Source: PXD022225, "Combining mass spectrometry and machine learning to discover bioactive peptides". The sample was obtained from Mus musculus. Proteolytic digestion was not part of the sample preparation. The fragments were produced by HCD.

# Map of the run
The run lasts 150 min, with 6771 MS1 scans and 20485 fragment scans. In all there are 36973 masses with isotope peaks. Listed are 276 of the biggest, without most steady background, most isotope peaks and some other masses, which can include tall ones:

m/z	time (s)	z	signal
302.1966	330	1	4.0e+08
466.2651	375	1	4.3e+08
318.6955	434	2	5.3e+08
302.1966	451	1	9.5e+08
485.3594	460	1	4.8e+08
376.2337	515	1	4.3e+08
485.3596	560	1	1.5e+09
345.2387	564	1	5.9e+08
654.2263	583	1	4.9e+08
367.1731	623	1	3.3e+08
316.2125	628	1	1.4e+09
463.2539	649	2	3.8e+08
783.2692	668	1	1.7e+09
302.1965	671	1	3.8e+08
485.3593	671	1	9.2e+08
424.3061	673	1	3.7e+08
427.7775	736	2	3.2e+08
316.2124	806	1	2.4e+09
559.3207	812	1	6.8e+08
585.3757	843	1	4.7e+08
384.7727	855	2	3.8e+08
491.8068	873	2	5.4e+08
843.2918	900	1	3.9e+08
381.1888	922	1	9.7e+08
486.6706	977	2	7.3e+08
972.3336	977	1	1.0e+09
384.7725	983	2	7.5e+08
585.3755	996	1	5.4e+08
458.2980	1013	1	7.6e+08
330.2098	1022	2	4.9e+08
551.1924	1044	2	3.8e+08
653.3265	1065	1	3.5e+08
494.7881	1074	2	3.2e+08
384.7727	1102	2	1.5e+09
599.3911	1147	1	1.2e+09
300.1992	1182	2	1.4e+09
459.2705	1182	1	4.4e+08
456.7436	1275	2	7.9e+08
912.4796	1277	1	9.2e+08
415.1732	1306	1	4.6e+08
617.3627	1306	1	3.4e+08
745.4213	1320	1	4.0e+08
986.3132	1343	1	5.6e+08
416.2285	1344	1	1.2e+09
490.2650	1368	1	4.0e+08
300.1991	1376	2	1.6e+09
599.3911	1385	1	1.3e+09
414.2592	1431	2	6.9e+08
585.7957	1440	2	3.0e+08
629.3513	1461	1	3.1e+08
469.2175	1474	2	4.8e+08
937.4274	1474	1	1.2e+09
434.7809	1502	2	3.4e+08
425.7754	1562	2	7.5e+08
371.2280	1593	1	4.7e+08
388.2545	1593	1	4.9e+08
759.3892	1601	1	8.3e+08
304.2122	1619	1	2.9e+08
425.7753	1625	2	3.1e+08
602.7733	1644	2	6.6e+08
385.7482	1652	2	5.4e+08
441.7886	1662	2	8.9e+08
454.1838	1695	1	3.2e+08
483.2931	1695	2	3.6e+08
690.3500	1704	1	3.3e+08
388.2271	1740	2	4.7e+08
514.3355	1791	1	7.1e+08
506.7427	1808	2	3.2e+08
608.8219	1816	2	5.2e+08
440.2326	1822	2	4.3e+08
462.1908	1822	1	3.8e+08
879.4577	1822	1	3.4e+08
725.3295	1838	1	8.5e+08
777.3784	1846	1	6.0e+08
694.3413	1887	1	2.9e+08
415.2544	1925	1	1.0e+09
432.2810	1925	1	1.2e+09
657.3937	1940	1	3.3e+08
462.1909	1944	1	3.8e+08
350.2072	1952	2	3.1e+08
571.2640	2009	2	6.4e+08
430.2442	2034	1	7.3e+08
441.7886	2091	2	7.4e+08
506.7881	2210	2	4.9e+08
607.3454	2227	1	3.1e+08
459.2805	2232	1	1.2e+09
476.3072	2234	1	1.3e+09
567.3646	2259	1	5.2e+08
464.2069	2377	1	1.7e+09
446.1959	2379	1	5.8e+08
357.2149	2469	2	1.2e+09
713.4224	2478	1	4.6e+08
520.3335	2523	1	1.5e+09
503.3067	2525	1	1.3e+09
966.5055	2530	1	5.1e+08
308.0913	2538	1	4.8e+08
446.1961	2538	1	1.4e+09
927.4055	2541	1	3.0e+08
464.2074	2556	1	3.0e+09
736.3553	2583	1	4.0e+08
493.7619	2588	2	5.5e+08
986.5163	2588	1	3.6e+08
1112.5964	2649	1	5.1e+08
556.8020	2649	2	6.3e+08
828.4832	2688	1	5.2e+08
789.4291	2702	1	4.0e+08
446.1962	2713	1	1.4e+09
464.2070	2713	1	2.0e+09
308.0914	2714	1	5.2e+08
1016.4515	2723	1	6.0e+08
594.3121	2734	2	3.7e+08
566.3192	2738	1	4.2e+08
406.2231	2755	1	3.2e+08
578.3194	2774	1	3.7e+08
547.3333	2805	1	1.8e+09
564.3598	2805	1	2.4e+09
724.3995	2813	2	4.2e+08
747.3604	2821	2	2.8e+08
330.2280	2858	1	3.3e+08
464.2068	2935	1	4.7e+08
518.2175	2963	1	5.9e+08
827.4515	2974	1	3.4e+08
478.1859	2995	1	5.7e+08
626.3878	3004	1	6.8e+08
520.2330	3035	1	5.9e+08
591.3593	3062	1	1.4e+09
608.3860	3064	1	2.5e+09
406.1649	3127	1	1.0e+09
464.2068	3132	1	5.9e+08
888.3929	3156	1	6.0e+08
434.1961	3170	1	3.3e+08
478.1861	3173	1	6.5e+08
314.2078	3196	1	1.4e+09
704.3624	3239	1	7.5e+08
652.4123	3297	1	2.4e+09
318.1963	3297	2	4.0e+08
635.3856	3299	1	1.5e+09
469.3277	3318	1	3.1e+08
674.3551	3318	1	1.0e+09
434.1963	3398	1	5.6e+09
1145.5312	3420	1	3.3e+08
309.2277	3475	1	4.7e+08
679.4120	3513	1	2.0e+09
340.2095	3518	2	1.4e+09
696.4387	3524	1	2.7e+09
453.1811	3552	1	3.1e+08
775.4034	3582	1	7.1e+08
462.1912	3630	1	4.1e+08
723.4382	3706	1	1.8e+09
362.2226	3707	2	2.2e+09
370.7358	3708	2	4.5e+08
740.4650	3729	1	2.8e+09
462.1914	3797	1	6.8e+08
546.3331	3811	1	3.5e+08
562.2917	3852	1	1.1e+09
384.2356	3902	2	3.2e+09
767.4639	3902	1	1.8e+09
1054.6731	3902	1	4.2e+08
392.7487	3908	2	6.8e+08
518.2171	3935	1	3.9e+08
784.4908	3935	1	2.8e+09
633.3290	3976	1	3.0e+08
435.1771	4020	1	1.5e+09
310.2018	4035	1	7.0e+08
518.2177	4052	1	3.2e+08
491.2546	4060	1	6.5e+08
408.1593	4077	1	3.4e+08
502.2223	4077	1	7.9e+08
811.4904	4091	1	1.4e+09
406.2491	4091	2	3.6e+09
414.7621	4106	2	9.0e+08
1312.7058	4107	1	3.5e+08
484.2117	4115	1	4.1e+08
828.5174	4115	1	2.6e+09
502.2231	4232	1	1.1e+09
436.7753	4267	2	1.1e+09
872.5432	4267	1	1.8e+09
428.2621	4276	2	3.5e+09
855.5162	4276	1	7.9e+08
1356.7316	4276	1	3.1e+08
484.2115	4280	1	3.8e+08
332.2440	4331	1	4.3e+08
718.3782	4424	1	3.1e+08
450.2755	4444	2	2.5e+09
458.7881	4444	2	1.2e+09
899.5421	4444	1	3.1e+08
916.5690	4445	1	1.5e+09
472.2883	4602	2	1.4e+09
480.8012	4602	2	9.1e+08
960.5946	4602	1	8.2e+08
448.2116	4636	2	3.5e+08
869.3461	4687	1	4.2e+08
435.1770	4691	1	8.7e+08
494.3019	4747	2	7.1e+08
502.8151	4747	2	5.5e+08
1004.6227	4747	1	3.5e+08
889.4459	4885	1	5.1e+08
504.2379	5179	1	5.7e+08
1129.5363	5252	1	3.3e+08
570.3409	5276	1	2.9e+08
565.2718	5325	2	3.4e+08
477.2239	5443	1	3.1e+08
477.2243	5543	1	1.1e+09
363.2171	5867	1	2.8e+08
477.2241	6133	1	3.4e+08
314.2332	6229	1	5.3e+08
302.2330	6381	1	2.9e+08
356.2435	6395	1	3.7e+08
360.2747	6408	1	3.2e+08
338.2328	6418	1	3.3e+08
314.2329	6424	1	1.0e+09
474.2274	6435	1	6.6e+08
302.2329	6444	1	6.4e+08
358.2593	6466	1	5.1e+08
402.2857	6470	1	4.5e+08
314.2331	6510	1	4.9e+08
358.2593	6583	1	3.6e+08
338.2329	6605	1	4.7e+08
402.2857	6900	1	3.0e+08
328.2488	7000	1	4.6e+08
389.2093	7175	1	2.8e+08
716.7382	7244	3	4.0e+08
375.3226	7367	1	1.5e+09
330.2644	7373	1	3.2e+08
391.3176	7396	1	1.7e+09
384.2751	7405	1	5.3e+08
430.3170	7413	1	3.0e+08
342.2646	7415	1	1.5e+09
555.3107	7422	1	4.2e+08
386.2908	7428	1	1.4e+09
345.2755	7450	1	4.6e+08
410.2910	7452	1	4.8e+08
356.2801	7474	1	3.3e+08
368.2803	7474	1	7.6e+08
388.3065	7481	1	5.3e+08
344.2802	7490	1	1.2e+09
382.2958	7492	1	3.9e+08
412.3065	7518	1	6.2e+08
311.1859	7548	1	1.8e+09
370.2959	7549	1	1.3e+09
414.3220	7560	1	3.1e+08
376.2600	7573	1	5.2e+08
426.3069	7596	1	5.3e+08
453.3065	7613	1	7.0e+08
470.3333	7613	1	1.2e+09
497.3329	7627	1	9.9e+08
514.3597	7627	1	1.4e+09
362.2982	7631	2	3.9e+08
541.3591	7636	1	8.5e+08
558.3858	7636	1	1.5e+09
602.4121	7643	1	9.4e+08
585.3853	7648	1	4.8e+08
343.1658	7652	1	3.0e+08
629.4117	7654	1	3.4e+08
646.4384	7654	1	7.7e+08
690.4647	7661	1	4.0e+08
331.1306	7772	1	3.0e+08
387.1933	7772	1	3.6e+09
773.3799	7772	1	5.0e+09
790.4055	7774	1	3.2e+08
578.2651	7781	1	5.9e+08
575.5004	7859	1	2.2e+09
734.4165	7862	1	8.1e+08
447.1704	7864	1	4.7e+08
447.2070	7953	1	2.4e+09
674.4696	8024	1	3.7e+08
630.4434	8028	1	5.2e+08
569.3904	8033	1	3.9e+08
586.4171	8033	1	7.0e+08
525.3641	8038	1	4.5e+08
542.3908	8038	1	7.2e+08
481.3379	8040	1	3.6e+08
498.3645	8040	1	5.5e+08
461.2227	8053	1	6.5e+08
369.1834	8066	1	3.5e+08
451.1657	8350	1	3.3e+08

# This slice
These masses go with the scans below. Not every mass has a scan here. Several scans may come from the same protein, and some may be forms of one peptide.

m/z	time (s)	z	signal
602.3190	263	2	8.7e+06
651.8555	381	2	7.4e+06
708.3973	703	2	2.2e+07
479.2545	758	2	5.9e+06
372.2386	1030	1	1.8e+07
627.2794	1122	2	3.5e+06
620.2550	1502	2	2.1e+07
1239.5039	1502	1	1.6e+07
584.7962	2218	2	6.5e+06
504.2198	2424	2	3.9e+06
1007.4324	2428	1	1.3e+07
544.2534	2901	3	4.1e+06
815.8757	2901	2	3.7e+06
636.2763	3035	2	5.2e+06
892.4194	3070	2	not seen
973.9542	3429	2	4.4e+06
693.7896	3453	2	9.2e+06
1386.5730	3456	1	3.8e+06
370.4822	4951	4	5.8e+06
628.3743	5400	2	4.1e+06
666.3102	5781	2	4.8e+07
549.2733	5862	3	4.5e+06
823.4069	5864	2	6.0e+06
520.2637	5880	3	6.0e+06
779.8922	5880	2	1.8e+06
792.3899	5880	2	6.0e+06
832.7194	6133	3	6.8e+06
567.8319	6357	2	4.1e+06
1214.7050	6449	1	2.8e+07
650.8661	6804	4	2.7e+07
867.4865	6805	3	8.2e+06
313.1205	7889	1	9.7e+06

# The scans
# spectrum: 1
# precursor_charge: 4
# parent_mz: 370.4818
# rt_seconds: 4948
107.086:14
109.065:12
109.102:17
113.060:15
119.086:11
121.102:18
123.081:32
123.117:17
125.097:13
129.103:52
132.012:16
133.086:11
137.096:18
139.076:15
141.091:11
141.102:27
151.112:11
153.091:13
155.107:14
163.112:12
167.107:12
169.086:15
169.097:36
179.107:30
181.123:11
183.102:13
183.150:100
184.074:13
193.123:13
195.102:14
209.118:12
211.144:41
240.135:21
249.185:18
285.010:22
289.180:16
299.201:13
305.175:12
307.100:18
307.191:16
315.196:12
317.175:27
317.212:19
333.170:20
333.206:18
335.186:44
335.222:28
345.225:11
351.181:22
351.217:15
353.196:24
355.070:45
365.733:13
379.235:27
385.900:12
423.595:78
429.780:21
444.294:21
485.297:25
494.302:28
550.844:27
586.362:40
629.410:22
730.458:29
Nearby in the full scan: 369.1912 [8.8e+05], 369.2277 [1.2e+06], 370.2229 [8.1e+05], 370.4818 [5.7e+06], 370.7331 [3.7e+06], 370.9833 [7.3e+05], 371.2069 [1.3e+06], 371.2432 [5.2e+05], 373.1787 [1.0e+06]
Proposed peptide: PLPAIEKTGKVRGL [high]
Peak identities:
ion	m/z
a2	183.150
b2	211.144
y3	345.225
y7(2+)	365.733
b4	379.235
y12(3+)	423.595
y8(2+)	429.780
y4	444.294
y9-H2O(2+)	485.297
y9(2+)	494.302
y10(2+)	550.844
y11(2+)	586.362
y6	629.410
y7	730.458

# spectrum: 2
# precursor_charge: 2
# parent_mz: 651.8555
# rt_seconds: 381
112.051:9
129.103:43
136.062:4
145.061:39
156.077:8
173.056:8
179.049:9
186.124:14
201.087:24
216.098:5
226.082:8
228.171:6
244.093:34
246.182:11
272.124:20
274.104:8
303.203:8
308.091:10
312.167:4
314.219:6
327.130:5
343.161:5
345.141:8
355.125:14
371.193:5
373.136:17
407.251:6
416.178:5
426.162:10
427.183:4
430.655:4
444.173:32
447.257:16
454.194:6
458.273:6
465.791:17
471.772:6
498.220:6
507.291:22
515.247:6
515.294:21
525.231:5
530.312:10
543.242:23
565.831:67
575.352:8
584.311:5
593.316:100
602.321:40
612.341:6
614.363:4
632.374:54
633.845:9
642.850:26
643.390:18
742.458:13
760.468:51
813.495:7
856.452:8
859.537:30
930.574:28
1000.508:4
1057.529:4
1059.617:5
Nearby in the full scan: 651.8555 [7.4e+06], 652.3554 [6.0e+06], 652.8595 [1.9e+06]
Proposed peptide: GDAEAVKGKGSGKV [high]
Peak identities:
ion	m/z
a2	145.061
b2	173.056
KG internal	186.124
AE internal	201.087
a3	216.098
b3-H2O	226.082
y2-H2O	228.171
b3	244.093
y2	246.182
AEA internal	272.124
y3	303.203
KGK internal	314.219
a4	345.141
b4-H2O	355.125
AEAV internal	371.193
b4	373.136
a5	416.178
b5-H2O	426.162
b5	444.173
y5	447.257
y10(2+)	465.791
a6	515.247
b6-H2O	525.231
y11(2+)	530.312
b6	543.242
y12(2+)	565.831
y6	575.352
b13-H2O(2+)	584.311
b13(2+)	593.316
y7-H2O	614.363
y7	632.374
precursor-H2O(2+)	642.850
y8-H2O	742.458
y8	760.468
b9	856.452
y9	859.537
y10	930.574
b11	1000.508
b12	1057.529
y11	1059.617

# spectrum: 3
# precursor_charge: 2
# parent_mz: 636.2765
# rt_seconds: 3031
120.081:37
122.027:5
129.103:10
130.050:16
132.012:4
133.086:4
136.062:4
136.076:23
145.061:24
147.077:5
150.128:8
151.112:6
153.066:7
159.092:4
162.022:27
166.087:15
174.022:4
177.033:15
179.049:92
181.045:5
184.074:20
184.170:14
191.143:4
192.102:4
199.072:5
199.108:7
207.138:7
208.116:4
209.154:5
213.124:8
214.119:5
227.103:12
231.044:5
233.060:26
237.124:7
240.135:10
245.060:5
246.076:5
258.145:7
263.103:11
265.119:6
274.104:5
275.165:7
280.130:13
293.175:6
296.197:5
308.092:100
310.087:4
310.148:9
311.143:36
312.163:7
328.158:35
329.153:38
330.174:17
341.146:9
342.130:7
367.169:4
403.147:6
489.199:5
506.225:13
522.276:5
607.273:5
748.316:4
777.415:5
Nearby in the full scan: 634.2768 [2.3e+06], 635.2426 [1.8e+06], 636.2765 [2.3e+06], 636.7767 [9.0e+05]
Proposed peptide: YTGEDVTPENF [fairly high]
Peak identities:
ion	m/z
immonium F	120.081
immonium Y	136.076
y1	166.087
a2	237.124
y2-NH3	263.103
b2	265.119
y2	280.130
y4-NH3	489.199
y4	506.225
y5	607.273
b7-H2O	748.316

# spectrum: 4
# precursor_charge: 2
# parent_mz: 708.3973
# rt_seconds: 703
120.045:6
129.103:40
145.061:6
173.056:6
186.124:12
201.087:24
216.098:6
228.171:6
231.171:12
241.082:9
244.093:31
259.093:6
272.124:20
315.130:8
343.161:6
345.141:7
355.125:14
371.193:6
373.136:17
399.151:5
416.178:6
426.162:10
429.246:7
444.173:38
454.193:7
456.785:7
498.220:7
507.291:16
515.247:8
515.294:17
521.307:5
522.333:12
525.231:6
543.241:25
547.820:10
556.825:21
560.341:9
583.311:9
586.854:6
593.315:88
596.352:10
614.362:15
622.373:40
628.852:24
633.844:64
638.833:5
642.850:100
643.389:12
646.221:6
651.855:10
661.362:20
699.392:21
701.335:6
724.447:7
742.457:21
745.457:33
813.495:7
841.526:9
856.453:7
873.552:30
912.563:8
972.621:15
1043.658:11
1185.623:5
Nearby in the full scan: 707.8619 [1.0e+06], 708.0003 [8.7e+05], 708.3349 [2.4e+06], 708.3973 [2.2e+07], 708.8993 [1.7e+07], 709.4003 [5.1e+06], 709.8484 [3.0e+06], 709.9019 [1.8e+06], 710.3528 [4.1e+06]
Compared with scan 2, the neutral mass is about 113.08 Da heavier. The peaks in common include that scan's b2, b3, b4, b5, b6, b9 and b13(2+). Moved by the same mass: that scan's y5 to 560.341 (y6 here), y7 to 745.457 (y8 here), y8 to 873.552 (y9 here), y9 to 972.621 (y10 here), y10 to 1043.658 (y11 here).
Proposed peptide: GDAEAVKGKGSGKVL [high]
Peak identities:
ion	m/z
a2	145.061
b2	173.056
KG internal	186.124
AE internal	201.087
a3	216.098
VK internal	228.171
y2	231.171
b3	244.093
AEA internal	272.124
a4	345.141
b4-H2O	355.125
AEAV internal	371.193
b4	373.136
a5	416.178
b5-H2O	426.162
b5	444.173
a6	515.247
y11(2+)	522.333
b6-H2O	525.231
b6	543.241
y6	560.341
y12(2+)	586.854
b13(2+)	593.315
y13(2+)	622.373
b14-H2O(2+)	633.844
b14(2+)	642.850
precursor-H2O(2+)	699.392
y8	745.457
b9	856.453
y9	873.552
y10	972.621
y11	1043.658
b13	1185.623

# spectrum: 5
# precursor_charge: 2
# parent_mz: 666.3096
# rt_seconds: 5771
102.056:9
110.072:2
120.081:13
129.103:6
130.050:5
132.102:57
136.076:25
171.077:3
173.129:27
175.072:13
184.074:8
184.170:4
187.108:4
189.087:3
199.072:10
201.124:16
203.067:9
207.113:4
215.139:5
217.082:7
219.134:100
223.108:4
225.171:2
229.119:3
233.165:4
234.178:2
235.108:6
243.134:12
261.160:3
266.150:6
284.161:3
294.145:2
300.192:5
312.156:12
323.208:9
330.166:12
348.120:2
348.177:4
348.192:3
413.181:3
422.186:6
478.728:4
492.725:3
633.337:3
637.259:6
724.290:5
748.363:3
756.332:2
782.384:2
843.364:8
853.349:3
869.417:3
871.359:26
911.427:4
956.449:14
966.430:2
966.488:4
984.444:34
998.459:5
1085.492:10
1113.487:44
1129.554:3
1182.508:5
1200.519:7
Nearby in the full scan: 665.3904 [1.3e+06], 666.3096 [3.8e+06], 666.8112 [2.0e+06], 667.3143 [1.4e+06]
Proposed peptide: DSYDRSFLESL [high]
Peak identities:
ion	m/z
immonium E	102.056
immonium F	120.081
y1	132.102
immonium Y	136.076
a2	175.072
ES-CO internal	189.087
ES-H2O internal	199.072
y2-H2O	201.124
b2	203.067
SF-CO internal	207.113
LE-CO internal	215.139
ES internal	217.082
y2	219.134
FL-CO internal	233.165
SF internal	235.108
LE internal	243.134
FL internal	261.160
y3-H2O	330.166
b3-H2O	348.120
y3	348.177
SFL internal	348.192
b8(2+)	492.725
b5	637.259
b6	724.290
a7	843.364
b7-H2O	853.349
b7	871.359
a8	956.449
b8-H2O	966.430
y8	966.488
b8	984.444
a9	1085.492
b9	1113.487
y9	1129.554
b10-H2O	1182.508
b10	1200.519

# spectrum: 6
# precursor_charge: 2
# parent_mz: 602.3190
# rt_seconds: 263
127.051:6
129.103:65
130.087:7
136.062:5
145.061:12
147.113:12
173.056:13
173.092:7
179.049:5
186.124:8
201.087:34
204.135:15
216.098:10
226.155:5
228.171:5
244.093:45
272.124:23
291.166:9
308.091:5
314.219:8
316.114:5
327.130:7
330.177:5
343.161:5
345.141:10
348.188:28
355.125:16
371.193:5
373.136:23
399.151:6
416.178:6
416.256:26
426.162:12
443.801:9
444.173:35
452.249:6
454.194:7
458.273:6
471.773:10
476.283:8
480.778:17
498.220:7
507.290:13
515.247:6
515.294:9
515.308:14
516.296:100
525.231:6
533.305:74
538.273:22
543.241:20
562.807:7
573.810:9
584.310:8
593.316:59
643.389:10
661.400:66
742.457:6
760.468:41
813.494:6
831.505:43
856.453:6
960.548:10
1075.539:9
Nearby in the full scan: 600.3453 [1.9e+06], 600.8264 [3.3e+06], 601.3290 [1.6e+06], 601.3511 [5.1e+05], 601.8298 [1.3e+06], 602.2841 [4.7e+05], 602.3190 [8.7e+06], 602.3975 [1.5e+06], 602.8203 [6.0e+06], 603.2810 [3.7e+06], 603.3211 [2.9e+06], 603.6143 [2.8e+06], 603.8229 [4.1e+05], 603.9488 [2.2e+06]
Compared with scan 2, this peptide measures about 99.07 Da lighter. The peaks in common include scan 2's b2, b3, b4, b5, b6 and b9. Shifted by that mass: that scan's y2 to 147.113 (y1 here), y3 to 204.135 (y2 here), y5 to 348.188 (y4 here), y6 to 476.283 (y5 here), y7 to 533.305 (y6 here).
Proposed peptide: GDAEAVKGKGSGK [high]
Peak identities:
ion	m/z
y1-H2O	129.103
y1-NH3	130.087
a2	145.061
y1	147.113
b2	173.056
AE-CO internal	173.092
y2-H2O	186.124
AE internal	201.087
y2	204.135
a3	216.098
VK internal	228.171
b3	244.093
AEA internal	272.124
y3	291.166
KGK internal	314.219
DAE internal	316.114
y4-H2O	330.177
a4	345.141
y4	348.188
b4-H2O	355.125
AEAV internal	371.193
b4	373.136
a5	416.178
y9(2+)	416.256
b5-H2O	426.162
b5	444.173
y5-H2O	458.273
y10-H2O(2+)	471.773
y5	476.283
y10(2+)	480.778
y11-H2O(2+)	507.290
a6	515.247
y6-H2O	515.294
y11(2+)	516.296
b6-H2O	525.231
y6	533.305
b6	543.241
y12(2+)	573.810
precursor-H2O(2+)	593.316
y7-H2O	643.389
y7	661.400
y8-H2O	742.457
y8	760.468
y9-H2O	813.494
y9	831.505
b9	856.453
y10	960.548

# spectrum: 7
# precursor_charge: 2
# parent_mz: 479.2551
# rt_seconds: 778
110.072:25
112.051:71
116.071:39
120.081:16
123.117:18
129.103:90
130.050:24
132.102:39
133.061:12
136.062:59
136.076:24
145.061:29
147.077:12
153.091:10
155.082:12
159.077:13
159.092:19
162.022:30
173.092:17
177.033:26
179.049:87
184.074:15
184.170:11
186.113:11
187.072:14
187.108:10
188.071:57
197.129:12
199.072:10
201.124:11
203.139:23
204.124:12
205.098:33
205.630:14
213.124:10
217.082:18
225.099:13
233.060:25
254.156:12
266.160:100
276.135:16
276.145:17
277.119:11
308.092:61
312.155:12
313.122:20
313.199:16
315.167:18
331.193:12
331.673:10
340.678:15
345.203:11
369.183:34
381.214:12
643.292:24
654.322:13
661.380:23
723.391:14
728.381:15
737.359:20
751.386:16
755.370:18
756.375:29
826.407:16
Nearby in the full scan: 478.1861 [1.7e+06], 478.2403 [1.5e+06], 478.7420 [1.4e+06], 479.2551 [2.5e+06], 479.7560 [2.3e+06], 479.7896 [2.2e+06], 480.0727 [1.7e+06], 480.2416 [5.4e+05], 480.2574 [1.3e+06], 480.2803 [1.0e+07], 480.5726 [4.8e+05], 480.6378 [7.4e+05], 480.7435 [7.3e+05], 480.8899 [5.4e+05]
Proposed peptide: KGEPGGQTAL [fairly high]
Peak identities:
ion	m/z
y1	132.102
y2	203.139
b3	315.167
b8-H2O(2+)	369.183
b7	654.322
b8-H2O	737.359
b8	755.370
b9	826.407

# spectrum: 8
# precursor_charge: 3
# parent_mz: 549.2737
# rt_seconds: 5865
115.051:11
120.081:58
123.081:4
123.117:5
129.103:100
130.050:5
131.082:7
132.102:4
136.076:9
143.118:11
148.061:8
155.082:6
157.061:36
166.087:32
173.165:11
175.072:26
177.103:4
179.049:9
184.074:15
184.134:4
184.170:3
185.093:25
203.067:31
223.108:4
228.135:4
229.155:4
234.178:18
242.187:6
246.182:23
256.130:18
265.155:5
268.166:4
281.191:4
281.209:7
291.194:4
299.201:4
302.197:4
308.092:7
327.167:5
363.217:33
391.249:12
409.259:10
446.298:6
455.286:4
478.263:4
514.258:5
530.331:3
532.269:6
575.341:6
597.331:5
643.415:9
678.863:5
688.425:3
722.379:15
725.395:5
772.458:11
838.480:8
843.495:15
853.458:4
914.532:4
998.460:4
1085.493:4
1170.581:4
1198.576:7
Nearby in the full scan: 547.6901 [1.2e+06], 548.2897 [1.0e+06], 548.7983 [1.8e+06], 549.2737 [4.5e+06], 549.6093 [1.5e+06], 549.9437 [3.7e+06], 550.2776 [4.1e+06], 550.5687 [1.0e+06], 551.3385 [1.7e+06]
Proposed peptide: SDSYDRSFLESLKV [high]
Peak identities:
ion	m/z
immonium F	120.081
immonium Y	136.076
a2	175.072
b2	203.067
y2-NH3	229.155
y2	246.182
y4	446.298
y5	575.341
y10(2+)	597.331
y11(2+)	678.863
y6	688.425
y12(2+)	722.379

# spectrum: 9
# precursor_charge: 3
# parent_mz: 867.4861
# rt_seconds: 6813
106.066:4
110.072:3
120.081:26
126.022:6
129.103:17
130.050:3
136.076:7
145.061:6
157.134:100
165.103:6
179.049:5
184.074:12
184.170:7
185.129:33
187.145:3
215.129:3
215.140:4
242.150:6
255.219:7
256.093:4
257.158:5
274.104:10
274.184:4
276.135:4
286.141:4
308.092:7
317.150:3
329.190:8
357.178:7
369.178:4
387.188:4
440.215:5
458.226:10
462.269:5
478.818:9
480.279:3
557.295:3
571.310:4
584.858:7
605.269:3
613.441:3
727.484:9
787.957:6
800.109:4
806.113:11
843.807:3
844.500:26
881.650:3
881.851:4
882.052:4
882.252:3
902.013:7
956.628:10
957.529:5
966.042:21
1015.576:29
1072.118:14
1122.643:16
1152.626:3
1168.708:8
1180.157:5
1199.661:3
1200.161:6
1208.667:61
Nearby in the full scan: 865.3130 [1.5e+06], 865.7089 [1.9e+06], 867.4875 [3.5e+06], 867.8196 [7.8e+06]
Proposed peptide: AIGDTLVQDIRYSPDTKNLLVRL [high]
Peak identities:
ion	m/z
immonium Y	136.076
a2	157.134
b2	185.129
TL-CO internal	187.145
TL internal	215.140
b3	242.150
GDT-H2O internal	256.093
GDT internal	274.104
IGD internal	286.141
b4	357.178
IGDT internal	387.188
b5-H2O	440.215
b5	458.226
y8(2+)	478.818
b6	571.310
y10(2+)	584.858
y5	613.441
y6	727.484
y13(2+)	787.957
y21(3+)	806.113
y22(3+)	843.807
y14(2+)	844.500
y15(2+)	902.013
y8	956.628
y16-NH3(2+)	957.529
y16(2+)	966.042
y17(2+)	1015.576
y18(2+)	1072.118
y19(2+)	1122.643
y10	1168.708
y20(2+)	1180.157
y21-H2O(2+)	1199.661
y21-NH3(2+)	1200.161
y21(2+)	1208.667

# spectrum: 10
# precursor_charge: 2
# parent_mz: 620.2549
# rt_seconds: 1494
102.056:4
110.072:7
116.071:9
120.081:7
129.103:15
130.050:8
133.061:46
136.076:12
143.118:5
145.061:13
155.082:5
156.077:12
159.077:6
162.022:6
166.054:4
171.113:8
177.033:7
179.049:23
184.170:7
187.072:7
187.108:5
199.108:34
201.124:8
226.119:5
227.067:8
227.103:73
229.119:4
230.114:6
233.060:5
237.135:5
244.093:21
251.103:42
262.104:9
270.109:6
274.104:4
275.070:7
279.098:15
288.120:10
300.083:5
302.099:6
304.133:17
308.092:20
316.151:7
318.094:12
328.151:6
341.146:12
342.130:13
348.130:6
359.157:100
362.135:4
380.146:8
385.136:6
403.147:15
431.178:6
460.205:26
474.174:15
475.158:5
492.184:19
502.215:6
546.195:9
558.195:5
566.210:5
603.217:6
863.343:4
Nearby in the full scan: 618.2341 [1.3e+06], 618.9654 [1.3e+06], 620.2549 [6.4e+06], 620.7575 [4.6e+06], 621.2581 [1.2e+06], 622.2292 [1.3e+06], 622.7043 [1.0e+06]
Proposed peptide: DYTGEDVTPEN [high]
Peak identities:
ion	m/z
immonium E	102.056
y1	133.061
immonium Y	136.076
y2-H2O	244.093
a2	251.103
y2	262.104
TGE-H2O internal	270.109
b2	279.098
TGE internal	288.120
GED internal	302.099
DVT internal	316.151
TPE internal	328.151
y3-H2O	341.146
y3-NH3	342.130
y3	359.157
b3-H2O	362.135
b3	380.146
TGED internal	403.147
y4	460.205
b5	566.210
b8-H2O	863.343

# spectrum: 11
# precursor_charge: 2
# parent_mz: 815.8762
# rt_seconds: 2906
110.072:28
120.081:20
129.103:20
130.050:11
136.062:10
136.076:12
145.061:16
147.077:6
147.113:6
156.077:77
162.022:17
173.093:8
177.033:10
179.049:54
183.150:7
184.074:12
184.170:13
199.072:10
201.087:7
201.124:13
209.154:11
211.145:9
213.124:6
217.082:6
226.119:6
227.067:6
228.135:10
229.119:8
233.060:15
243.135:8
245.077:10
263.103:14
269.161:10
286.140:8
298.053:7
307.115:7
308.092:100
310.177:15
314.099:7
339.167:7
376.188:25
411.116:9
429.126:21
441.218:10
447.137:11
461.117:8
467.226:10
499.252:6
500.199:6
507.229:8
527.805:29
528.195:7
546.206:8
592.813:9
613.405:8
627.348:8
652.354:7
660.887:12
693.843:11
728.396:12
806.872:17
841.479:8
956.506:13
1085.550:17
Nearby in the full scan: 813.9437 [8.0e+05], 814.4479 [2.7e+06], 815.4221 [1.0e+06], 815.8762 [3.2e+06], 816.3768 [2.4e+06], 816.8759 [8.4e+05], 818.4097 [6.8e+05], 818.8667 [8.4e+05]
Proposed peptide: EDSDVEDLTKETLH [high]
Peak identities:
ion	m/z
immonium H	110.072
y1	156.077
a2	217.082
b2-H2O	227.067
b2	245.077
y2	269.161
b3-H2O	314.099
b4-H2O	429.126
b4	447.137
y4	499.252
b5-H2O	528.195
b5	546.206
y10(2+)	592.813
y5	627.348
y12(2+)	693.843
y6	728.396
precursor-H2O(2+)	806.872
y7	841.479
y8	956.506
y9	1085.550

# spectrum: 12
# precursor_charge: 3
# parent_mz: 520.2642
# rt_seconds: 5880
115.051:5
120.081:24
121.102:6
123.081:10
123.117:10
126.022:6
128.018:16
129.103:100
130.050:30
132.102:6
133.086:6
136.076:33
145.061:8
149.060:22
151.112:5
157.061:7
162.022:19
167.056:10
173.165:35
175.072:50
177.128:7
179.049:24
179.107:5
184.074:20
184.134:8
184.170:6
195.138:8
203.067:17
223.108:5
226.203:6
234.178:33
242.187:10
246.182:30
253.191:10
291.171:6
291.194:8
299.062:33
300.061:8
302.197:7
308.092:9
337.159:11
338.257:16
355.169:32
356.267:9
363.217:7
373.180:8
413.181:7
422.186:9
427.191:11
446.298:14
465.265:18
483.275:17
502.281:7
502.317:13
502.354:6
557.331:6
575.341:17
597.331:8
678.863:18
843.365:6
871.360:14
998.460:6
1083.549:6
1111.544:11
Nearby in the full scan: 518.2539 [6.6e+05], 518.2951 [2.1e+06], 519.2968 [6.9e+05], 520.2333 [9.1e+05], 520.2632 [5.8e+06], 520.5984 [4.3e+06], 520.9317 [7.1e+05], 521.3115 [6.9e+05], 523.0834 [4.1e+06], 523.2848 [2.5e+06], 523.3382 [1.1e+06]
Compared with scan 8, the neutral mass is about 87.03 Da lighter. The peaks in common include that scan's y2, y4, y5, y10(2+) and y11(2+).
Proposed peptide: DSYDRSFLESLKV [high]
Peak identities:
ion	m/z
immonium F	120.081
immonium Y	136.076
a2	175.072
b2	203.067
y2	246.182
y4	446.298
y5-H2O	557.331
y5	575.341
y10(2+)	597.331
y11(2+)	678.863
a7	843.365
b7	871.360

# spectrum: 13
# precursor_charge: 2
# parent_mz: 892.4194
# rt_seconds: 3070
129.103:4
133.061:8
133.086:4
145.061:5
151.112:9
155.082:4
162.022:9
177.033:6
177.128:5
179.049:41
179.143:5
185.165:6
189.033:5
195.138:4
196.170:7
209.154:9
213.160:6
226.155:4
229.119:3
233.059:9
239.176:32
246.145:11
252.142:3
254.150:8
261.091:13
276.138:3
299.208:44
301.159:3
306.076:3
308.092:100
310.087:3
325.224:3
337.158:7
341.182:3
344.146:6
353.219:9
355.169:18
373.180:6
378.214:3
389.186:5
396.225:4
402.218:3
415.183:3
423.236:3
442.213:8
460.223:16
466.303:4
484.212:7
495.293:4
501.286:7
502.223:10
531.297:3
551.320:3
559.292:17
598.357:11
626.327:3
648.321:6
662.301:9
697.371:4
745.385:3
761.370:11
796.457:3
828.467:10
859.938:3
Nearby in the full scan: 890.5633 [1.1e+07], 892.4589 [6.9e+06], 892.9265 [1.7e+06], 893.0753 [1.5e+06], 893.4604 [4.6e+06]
Proposed peptide: DDIANSEENPTPGVVIN [fairly high]
Peak identities:
ion	m/z
y1	133.061
y2-NH3	229.119
y2	246.145
b3	344.146
b4	415.183
y6	598.357
y8	796.457

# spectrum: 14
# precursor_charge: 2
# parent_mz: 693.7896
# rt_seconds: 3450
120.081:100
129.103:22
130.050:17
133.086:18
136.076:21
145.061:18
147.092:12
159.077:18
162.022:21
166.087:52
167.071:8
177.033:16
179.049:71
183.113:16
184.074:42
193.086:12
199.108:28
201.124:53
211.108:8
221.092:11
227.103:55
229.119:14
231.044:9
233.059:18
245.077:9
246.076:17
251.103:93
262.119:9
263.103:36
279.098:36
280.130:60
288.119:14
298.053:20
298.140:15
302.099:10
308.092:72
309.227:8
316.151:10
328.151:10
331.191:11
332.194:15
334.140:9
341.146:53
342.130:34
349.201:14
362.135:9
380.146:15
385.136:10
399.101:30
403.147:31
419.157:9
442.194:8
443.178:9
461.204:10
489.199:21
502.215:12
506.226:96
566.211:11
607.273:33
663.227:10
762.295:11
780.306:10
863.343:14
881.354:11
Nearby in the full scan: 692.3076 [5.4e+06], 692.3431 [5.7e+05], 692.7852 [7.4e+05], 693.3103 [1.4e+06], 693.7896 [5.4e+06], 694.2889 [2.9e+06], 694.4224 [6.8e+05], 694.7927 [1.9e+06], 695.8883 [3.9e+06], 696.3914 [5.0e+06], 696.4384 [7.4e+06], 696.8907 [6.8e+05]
Relative to scan 3, this peptide measures about 115.03 Da heavier. Shared peaks include that scan's y1, y2, y4 and y5. Shifted by that mass: scan 3's b2 to 380.146 (b3 here).
Proposed peptide: DYTGEDVTPENF [high]
Peak identities:
ion	m/z
immonium F	120.081
immonium Y	136.076
TG internal	159.077
y1	166.087
VT-H2O internal	183.113
TP internal	199.108
VT internal	201.124
PE internal	227.103
ED internal	245.077
a2	251.103
y2-H2O	262.119
y2-NH3	263.103
b2	279.098
y2	280.130
TGE internal	288.119
DVT-H2O internal	298.140
GED internal	302.099
DVT internal	316.151
TPE internal	328.151
PEN internal	341.146
b3-H2O	362.135
b3	380.146
TGED internal	403.147
b4-H2O	419.157
TPEN internal	442.194
y4-NH3	489.199
y4	506.226
b5	566.211
y5	607.273
b6-H2O	663.227
b7-H2O	762.295
b7	780.306
b8-H2O	863.343
b8	881.354

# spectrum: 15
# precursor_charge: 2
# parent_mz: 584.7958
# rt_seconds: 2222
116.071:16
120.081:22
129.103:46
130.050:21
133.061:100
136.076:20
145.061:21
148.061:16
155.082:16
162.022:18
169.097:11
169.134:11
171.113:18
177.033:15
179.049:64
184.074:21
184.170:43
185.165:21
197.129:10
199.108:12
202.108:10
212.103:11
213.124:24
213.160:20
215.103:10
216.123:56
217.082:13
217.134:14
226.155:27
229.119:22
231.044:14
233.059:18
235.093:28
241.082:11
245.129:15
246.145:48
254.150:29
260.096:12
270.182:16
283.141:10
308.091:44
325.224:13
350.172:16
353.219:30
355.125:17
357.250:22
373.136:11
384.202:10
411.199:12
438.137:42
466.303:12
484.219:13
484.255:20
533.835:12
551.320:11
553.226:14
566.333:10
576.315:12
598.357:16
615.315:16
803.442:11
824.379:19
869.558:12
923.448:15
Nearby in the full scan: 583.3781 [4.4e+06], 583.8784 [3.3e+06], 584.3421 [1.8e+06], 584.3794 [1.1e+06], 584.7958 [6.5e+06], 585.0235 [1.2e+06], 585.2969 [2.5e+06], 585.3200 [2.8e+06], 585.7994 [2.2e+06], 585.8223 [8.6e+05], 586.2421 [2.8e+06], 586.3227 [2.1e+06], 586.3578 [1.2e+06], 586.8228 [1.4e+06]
Relative to scan 13, this peptide measures about 615.25 Da lighter. The peaks in common include that scan's y1, y2 and y6.
Proposed peptide: EENPTPGVVIN [high]
Peak identities:
ion	m/z
y1	133.061
y2-NH3	229.119
b2-H2O	241.082
y2	246.145
PGV internal	254.150
PGVV internal	353.219
b3-H2O	355.125
b3	373.136
PGVVI internal	466.303
PTPGVV internal	551.320
b5-H2O	553.226
y6	598.357
b8	824.379
b9	923.448

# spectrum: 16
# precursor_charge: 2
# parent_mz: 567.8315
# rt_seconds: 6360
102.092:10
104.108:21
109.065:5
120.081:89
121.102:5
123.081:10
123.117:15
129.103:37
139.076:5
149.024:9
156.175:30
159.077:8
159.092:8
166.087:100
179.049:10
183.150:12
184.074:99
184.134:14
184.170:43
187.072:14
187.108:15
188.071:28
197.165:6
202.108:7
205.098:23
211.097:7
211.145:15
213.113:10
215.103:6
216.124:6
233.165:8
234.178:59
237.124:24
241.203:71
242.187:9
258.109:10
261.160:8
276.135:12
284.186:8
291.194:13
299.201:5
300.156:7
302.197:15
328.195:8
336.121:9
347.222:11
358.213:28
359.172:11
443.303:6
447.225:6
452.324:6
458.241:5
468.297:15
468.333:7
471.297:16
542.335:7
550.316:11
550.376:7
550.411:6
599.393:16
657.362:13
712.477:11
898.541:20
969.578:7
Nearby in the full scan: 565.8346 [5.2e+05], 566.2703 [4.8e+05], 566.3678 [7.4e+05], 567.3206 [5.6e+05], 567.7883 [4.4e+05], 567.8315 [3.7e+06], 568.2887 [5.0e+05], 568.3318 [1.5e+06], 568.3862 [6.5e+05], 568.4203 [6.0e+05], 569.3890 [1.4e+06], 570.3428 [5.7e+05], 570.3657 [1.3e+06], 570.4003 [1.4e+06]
Proposed peptide: KLPIFIADAF [high]
Peak identities:
ion	m/z
immonium F	120.081
y1	166.087
y2	237.124
b2	242.187
ADA internal	258.109
b5-H2O(2+)	291.194
IAD internal	300.156
PIF internal	358.213
FIAD internal	447.225
b4	452.324
LPIF internal	471.297
PIFIA internal	542.335
b5	599.393
PIFIAD internal	657.362
b6	712.477
b8	898.541
b9	969.578

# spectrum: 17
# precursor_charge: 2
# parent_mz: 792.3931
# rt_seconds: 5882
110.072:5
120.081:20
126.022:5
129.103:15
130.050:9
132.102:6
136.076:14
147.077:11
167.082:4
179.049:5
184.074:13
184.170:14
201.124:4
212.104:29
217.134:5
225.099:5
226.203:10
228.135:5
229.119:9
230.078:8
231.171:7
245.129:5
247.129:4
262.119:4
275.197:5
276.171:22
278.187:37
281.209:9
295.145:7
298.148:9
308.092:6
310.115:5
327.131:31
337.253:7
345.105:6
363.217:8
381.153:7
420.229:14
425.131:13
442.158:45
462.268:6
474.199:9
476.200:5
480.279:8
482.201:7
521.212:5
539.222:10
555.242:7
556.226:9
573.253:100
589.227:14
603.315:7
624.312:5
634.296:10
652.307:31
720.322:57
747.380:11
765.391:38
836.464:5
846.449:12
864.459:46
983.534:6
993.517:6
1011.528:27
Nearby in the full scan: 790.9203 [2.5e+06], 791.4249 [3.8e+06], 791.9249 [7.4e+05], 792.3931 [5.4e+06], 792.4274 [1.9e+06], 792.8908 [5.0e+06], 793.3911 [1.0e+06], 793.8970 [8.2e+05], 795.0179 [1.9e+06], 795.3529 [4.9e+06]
Proposed peptide: DHGATGILVFPNDDL [high]
Peak identities:
ion	m/z
immonium H	110.072
immonium F	120.081
y1	132.102
PN internal	212.104
FP-CO internal	217.134
a2	225.099
y2-H2O	229.119
ND internal	230.078
FP internal	245.129
y2	247.129
b3	310.115
PND internal	327.131
NDD internal	345.105
b4	381.153
PNDD internal	442.158
FPND internal	474.199
y4	476.200
b5	482.201
b6-H2O	521.212
b6	539.222
y5-H2O	555.242
y5-NH3	556.226
y5	573.253
a7	624.312
b7-H2O	634.296
b7	652.307
y6	720.322
b8-H2O	747.380
b8	765.391
a9	836.464
b9-H2O	846.449
b9	864.459
a10	983.534
b10-H2O	993.517
b10	1011.528

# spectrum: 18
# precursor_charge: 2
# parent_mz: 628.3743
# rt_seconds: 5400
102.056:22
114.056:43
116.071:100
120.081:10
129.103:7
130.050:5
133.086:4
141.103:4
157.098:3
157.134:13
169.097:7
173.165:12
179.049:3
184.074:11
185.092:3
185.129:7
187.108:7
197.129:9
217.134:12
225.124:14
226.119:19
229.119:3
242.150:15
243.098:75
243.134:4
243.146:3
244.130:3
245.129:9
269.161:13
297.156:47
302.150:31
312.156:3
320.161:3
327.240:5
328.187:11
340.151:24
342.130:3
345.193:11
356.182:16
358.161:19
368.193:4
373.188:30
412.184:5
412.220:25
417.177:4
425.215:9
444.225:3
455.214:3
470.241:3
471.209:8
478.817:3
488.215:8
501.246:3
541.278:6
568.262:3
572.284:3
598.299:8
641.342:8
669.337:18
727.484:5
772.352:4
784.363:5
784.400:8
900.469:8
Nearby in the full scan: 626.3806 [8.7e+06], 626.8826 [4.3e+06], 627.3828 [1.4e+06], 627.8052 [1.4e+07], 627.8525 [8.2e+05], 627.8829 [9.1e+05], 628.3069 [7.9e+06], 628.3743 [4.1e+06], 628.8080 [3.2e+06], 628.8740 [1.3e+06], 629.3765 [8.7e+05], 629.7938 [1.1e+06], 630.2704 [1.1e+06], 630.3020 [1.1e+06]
Proposed peptide: SPDTKNLLVRL [fairly high]
Peak identities:
ion	m/z
a2	157.098
b2	185.092
y8(2+)	478.817
y6	727.484

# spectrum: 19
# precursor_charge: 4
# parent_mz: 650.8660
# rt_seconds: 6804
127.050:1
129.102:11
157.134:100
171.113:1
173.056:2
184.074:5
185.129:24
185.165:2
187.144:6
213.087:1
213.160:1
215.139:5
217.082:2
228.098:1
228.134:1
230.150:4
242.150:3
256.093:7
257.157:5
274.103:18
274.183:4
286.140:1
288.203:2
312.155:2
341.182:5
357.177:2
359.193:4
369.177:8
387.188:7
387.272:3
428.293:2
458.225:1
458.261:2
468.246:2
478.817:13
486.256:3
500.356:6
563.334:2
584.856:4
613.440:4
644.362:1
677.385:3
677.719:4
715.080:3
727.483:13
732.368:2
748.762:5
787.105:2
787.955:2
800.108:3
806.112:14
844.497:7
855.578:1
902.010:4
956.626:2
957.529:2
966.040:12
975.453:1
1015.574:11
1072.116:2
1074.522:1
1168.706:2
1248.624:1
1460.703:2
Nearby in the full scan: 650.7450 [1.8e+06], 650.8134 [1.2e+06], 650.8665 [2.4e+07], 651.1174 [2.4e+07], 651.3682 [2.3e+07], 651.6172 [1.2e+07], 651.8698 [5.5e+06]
The same neutral mass as scan 9, in a different charge state and at about the same time. The peaks in common include scan 9's y10(2+), y13(2+), y14(2+), y15(2+), y16(2+), y17(2+), y18(2+) and y21(3+).
Proposed peptide: AIGDTLVQDIRYSPDTKNLLVRL [high]
Peak identities:
ion	m/z
a2	157.134
IG internal	171.113
GD internal	173.056
b2	185.129
LV-CO internal	185.165
TL-CO internal	187.144
PD internal	213.087
LV internal	213.160
TL internal	215.139
DT internal	217.082
VQ internal	228.134
TK internal	230.150
b3	242.150
GDT-H2O internal	256.093
GDT internal	274.103
IGD internal	286.140
y2	288.203
b4	357.177
IGDT internal	387.188
y3	387.272
y7(2+)	428.293
b5	458.225
y8(2+)	478.817
y4	500.356
y14(3+)	563.334
y10(2+)	584.856
y5	613.440
y16(3+)	644.362
y17(3+)	677.385
y17(3+)+i	677.719
y18(3+)	715.080
y6	727.483
y19(3+)	748.762
y20(3+)	787.105
y13(2+)	787.955
y21(3+)	806.112
y14(2+)	844.497
y7	855.578
y15(2+)	902.010
y8	956.626
y16-NH3(2+)	957.529
y16(2+)	966.040
y17(2+)	1015.574
y18(2+)	1072.116
y10	1168.706

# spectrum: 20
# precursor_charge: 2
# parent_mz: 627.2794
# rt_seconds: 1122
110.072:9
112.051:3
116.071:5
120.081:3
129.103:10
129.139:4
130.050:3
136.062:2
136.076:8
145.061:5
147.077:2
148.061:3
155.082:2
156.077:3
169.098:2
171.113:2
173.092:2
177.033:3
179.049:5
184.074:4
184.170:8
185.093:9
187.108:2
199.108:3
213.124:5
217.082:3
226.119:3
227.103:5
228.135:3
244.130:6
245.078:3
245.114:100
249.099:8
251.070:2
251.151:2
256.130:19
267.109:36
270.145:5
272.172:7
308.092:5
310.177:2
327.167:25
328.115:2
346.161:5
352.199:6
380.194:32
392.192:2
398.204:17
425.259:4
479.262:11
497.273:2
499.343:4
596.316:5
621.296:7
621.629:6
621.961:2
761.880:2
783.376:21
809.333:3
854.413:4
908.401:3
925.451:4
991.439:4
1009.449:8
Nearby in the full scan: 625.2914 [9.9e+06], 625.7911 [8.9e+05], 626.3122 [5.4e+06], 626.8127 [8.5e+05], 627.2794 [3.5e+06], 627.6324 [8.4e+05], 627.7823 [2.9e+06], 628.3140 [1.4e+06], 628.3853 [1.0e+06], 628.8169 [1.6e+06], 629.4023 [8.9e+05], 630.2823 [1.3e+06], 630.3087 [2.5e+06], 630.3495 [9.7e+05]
Proposed peptide: KDYTGEDVTPE [high]
Peak identities:
ion	m/z
y1-H2O	130.050
immonium Y	136.076
y1	148.061
b2-H2O	226.119
b2-NH3	227.103
b2	244.130
y2	245.114
y3	346.161
b7	809.333
b8	908.401
b9-H2O	991.439
b9	1009.449

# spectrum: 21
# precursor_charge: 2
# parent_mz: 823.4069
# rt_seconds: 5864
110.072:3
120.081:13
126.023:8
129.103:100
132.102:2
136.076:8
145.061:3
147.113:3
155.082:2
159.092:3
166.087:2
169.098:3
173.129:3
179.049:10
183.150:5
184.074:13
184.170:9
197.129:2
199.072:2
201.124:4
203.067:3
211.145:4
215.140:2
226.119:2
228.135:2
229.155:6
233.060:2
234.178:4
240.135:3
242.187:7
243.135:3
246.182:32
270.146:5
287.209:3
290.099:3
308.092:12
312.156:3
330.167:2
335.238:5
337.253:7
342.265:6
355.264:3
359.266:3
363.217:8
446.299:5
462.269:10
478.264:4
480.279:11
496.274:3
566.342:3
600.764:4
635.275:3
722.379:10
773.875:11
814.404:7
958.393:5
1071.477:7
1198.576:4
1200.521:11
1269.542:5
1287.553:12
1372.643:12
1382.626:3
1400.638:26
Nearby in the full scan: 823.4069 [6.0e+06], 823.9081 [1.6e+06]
Same neutral mass as scan 8, at another charge and at about the same time. The peaks in common include scan 8's b2, y2, y4 and y12(2+).
Proposed peptide: SDSYDRSFLESLKV [high]
Peak identities:
ion	m/z
immonium F	120.081
immonium Y	136.076
b2	203.067
y2-NH3	229.155
y2	246.182
b3	290.099
LES-H2O internal	312.156
LES internal	330.167
y3	359.266
y4	446.299
b10(2+)	600.764
b11-H2O(2+)	635.275
y12(2+)	722.379
precursor-H2O(2+)	814.404
b8	958.393
b9	1071.477
b10	1200.521
b11-H2O	1269.542
b11	1287.553
a12	1372.643
b12-H2O	1382.626
b12	1400.638

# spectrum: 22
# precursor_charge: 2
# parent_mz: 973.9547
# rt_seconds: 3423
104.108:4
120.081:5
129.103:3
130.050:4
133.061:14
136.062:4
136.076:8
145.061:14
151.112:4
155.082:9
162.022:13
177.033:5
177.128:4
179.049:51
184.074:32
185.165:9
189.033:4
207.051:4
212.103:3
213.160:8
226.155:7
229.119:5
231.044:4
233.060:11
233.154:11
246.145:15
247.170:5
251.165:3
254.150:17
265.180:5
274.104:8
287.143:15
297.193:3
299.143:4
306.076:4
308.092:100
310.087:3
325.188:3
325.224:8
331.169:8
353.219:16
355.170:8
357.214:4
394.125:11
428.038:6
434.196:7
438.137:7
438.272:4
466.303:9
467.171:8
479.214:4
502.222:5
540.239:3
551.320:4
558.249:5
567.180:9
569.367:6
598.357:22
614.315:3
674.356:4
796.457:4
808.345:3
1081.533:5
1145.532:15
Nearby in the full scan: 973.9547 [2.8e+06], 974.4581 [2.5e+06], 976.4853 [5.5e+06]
Compared with scan 13, the neutral mass is about 163.07 Da heavier. The peaks in common include scan 13's y1, y2, y6 and y8.
Proposed peptide: YDDIANSEENPTPGVVIN [fairly high]
Peak identities:
ion	m/z
y1	133.061
immonium Y	136.076
y2-NH3	229.119
y2	246.145
b3	394.125
y6	598.357
y8	796.457

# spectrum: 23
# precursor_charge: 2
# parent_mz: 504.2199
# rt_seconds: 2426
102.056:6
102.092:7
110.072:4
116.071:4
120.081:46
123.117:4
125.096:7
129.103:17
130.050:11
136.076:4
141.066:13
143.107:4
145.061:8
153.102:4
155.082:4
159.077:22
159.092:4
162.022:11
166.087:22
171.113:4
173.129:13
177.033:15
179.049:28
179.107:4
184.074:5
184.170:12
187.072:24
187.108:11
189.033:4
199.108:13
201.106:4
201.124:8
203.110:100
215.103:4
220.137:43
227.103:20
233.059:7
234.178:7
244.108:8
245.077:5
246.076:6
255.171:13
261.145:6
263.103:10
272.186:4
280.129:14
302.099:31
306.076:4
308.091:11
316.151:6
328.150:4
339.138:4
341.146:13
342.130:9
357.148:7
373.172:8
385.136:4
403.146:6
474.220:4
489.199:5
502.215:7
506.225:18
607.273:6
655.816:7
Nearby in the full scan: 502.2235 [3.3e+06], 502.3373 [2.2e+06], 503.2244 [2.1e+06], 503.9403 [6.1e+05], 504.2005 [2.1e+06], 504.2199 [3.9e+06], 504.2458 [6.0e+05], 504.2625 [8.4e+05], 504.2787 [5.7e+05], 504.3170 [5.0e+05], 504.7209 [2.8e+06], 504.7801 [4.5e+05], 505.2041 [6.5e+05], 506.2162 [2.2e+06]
Relative to scan 3, this peptide measures about 264.11 Da lighter. Shared peaks include that scan's y1, y2, y4 and y5.
Proposed peptide: GEDVTPENF [high]
Peak identities:
ion	m/z
immonium E	102.056
immonium F	120.081
a2	159.077
y1	166.087
b2	187.072
y2-NH3	263.103
y2	280.129
b3	302.099
DVT internal	316.151
TPE internal	328.150
PEN internal	341.146
a5	474.220
y4-NH3	489.199
b5	502.215
y4	506.225
y5	607.273

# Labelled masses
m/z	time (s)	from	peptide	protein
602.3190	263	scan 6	GDAEAVKGKGSGK	Lgmn
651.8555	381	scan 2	GDAEAVKGKGSGKV	Lgmn
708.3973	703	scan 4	GDAEAVKGKGSGKVL	Lgmn
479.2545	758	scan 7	KGEPGGQTAL	Pbld2
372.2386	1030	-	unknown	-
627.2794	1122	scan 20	KDYTGEDVTPE	Lgmn
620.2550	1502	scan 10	DYTGEDVTPEN	Lgmn
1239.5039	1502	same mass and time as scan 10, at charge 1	DYTGEDVTPEN	Lgmn
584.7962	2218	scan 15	EENPTPGVVIN	Lgmn
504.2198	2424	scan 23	GEDVTPENF	Lgmn
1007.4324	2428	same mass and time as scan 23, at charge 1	GEDVTPENF	Lgmn
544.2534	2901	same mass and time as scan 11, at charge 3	EDSDVEDLTKETLH	Lgmn
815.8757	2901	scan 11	EDSDVEDLTKETLH	Lgmn
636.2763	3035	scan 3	YTGEDVTPENF	Lgmn
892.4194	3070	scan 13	DDIANSEENPTPGVVIN	Lgmn
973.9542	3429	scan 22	YDDIANSEENPTPGVVIN	Lgmn
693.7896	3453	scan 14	DYTGEDVTPENF	Lgmn
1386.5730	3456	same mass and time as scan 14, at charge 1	DYTGEDVTPENF	Lgmn
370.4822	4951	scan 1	PLPAIEKTGKVRGL	Pbld2 (or a close relative)
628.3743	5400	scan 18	SPDTKNLLVRL	Pbld2
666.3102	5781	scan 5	DSYDRSFLESL	Pbld2 (or a close relative)
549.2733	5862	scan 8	SDSYDRSFLESLKV	Pbld2 (or a close relative)
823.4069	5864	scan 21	SDSYDRSFLESLKV	Pbld2 (or a close relative)
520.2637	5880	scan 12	DSYDRSFLESLKV	Pbld2 (or a close relative)
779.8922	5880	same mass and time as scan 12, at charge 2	DSYDRSFLESLKV	Pbld2 (or a close relative)
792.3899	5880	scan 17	DHGATGILVFPNDDL	Lgmn
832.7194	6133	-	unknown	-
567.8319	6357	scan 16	KLPIFIADAF	Pbld2 (or a close relative)
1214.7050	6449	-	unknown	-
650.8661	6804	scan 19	AIGDTLVQDIRYSPDTKNLLVRL	Pbld2
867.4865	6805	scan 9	AIGDTLVQDIRYSPDTKNLLVRL	Pbld2
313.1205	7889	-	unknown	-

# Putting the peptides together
- Scans 1, 5, 7, 8, 9, 12, 16, 18, 19 and 21: 8 peptides of Phenazine biosynthesis-like domain-containing protein 2 (Pbld2, Q9CXN7). These scans cover residues 2-11, 143-179, 183-196 and 201-210 of its 288 residues. 5 of the peptides could also come from a close relative.
- Scans 2, 3, 4, 6, 10, 11, 13, 14, 15, 17, 20, 22 and 23: 13 peptides of Legumain (Lgmn, O89017). These scans cover residues 73-90, 103-115, 121-135, 149-163 and 241-254 of its 435 residues.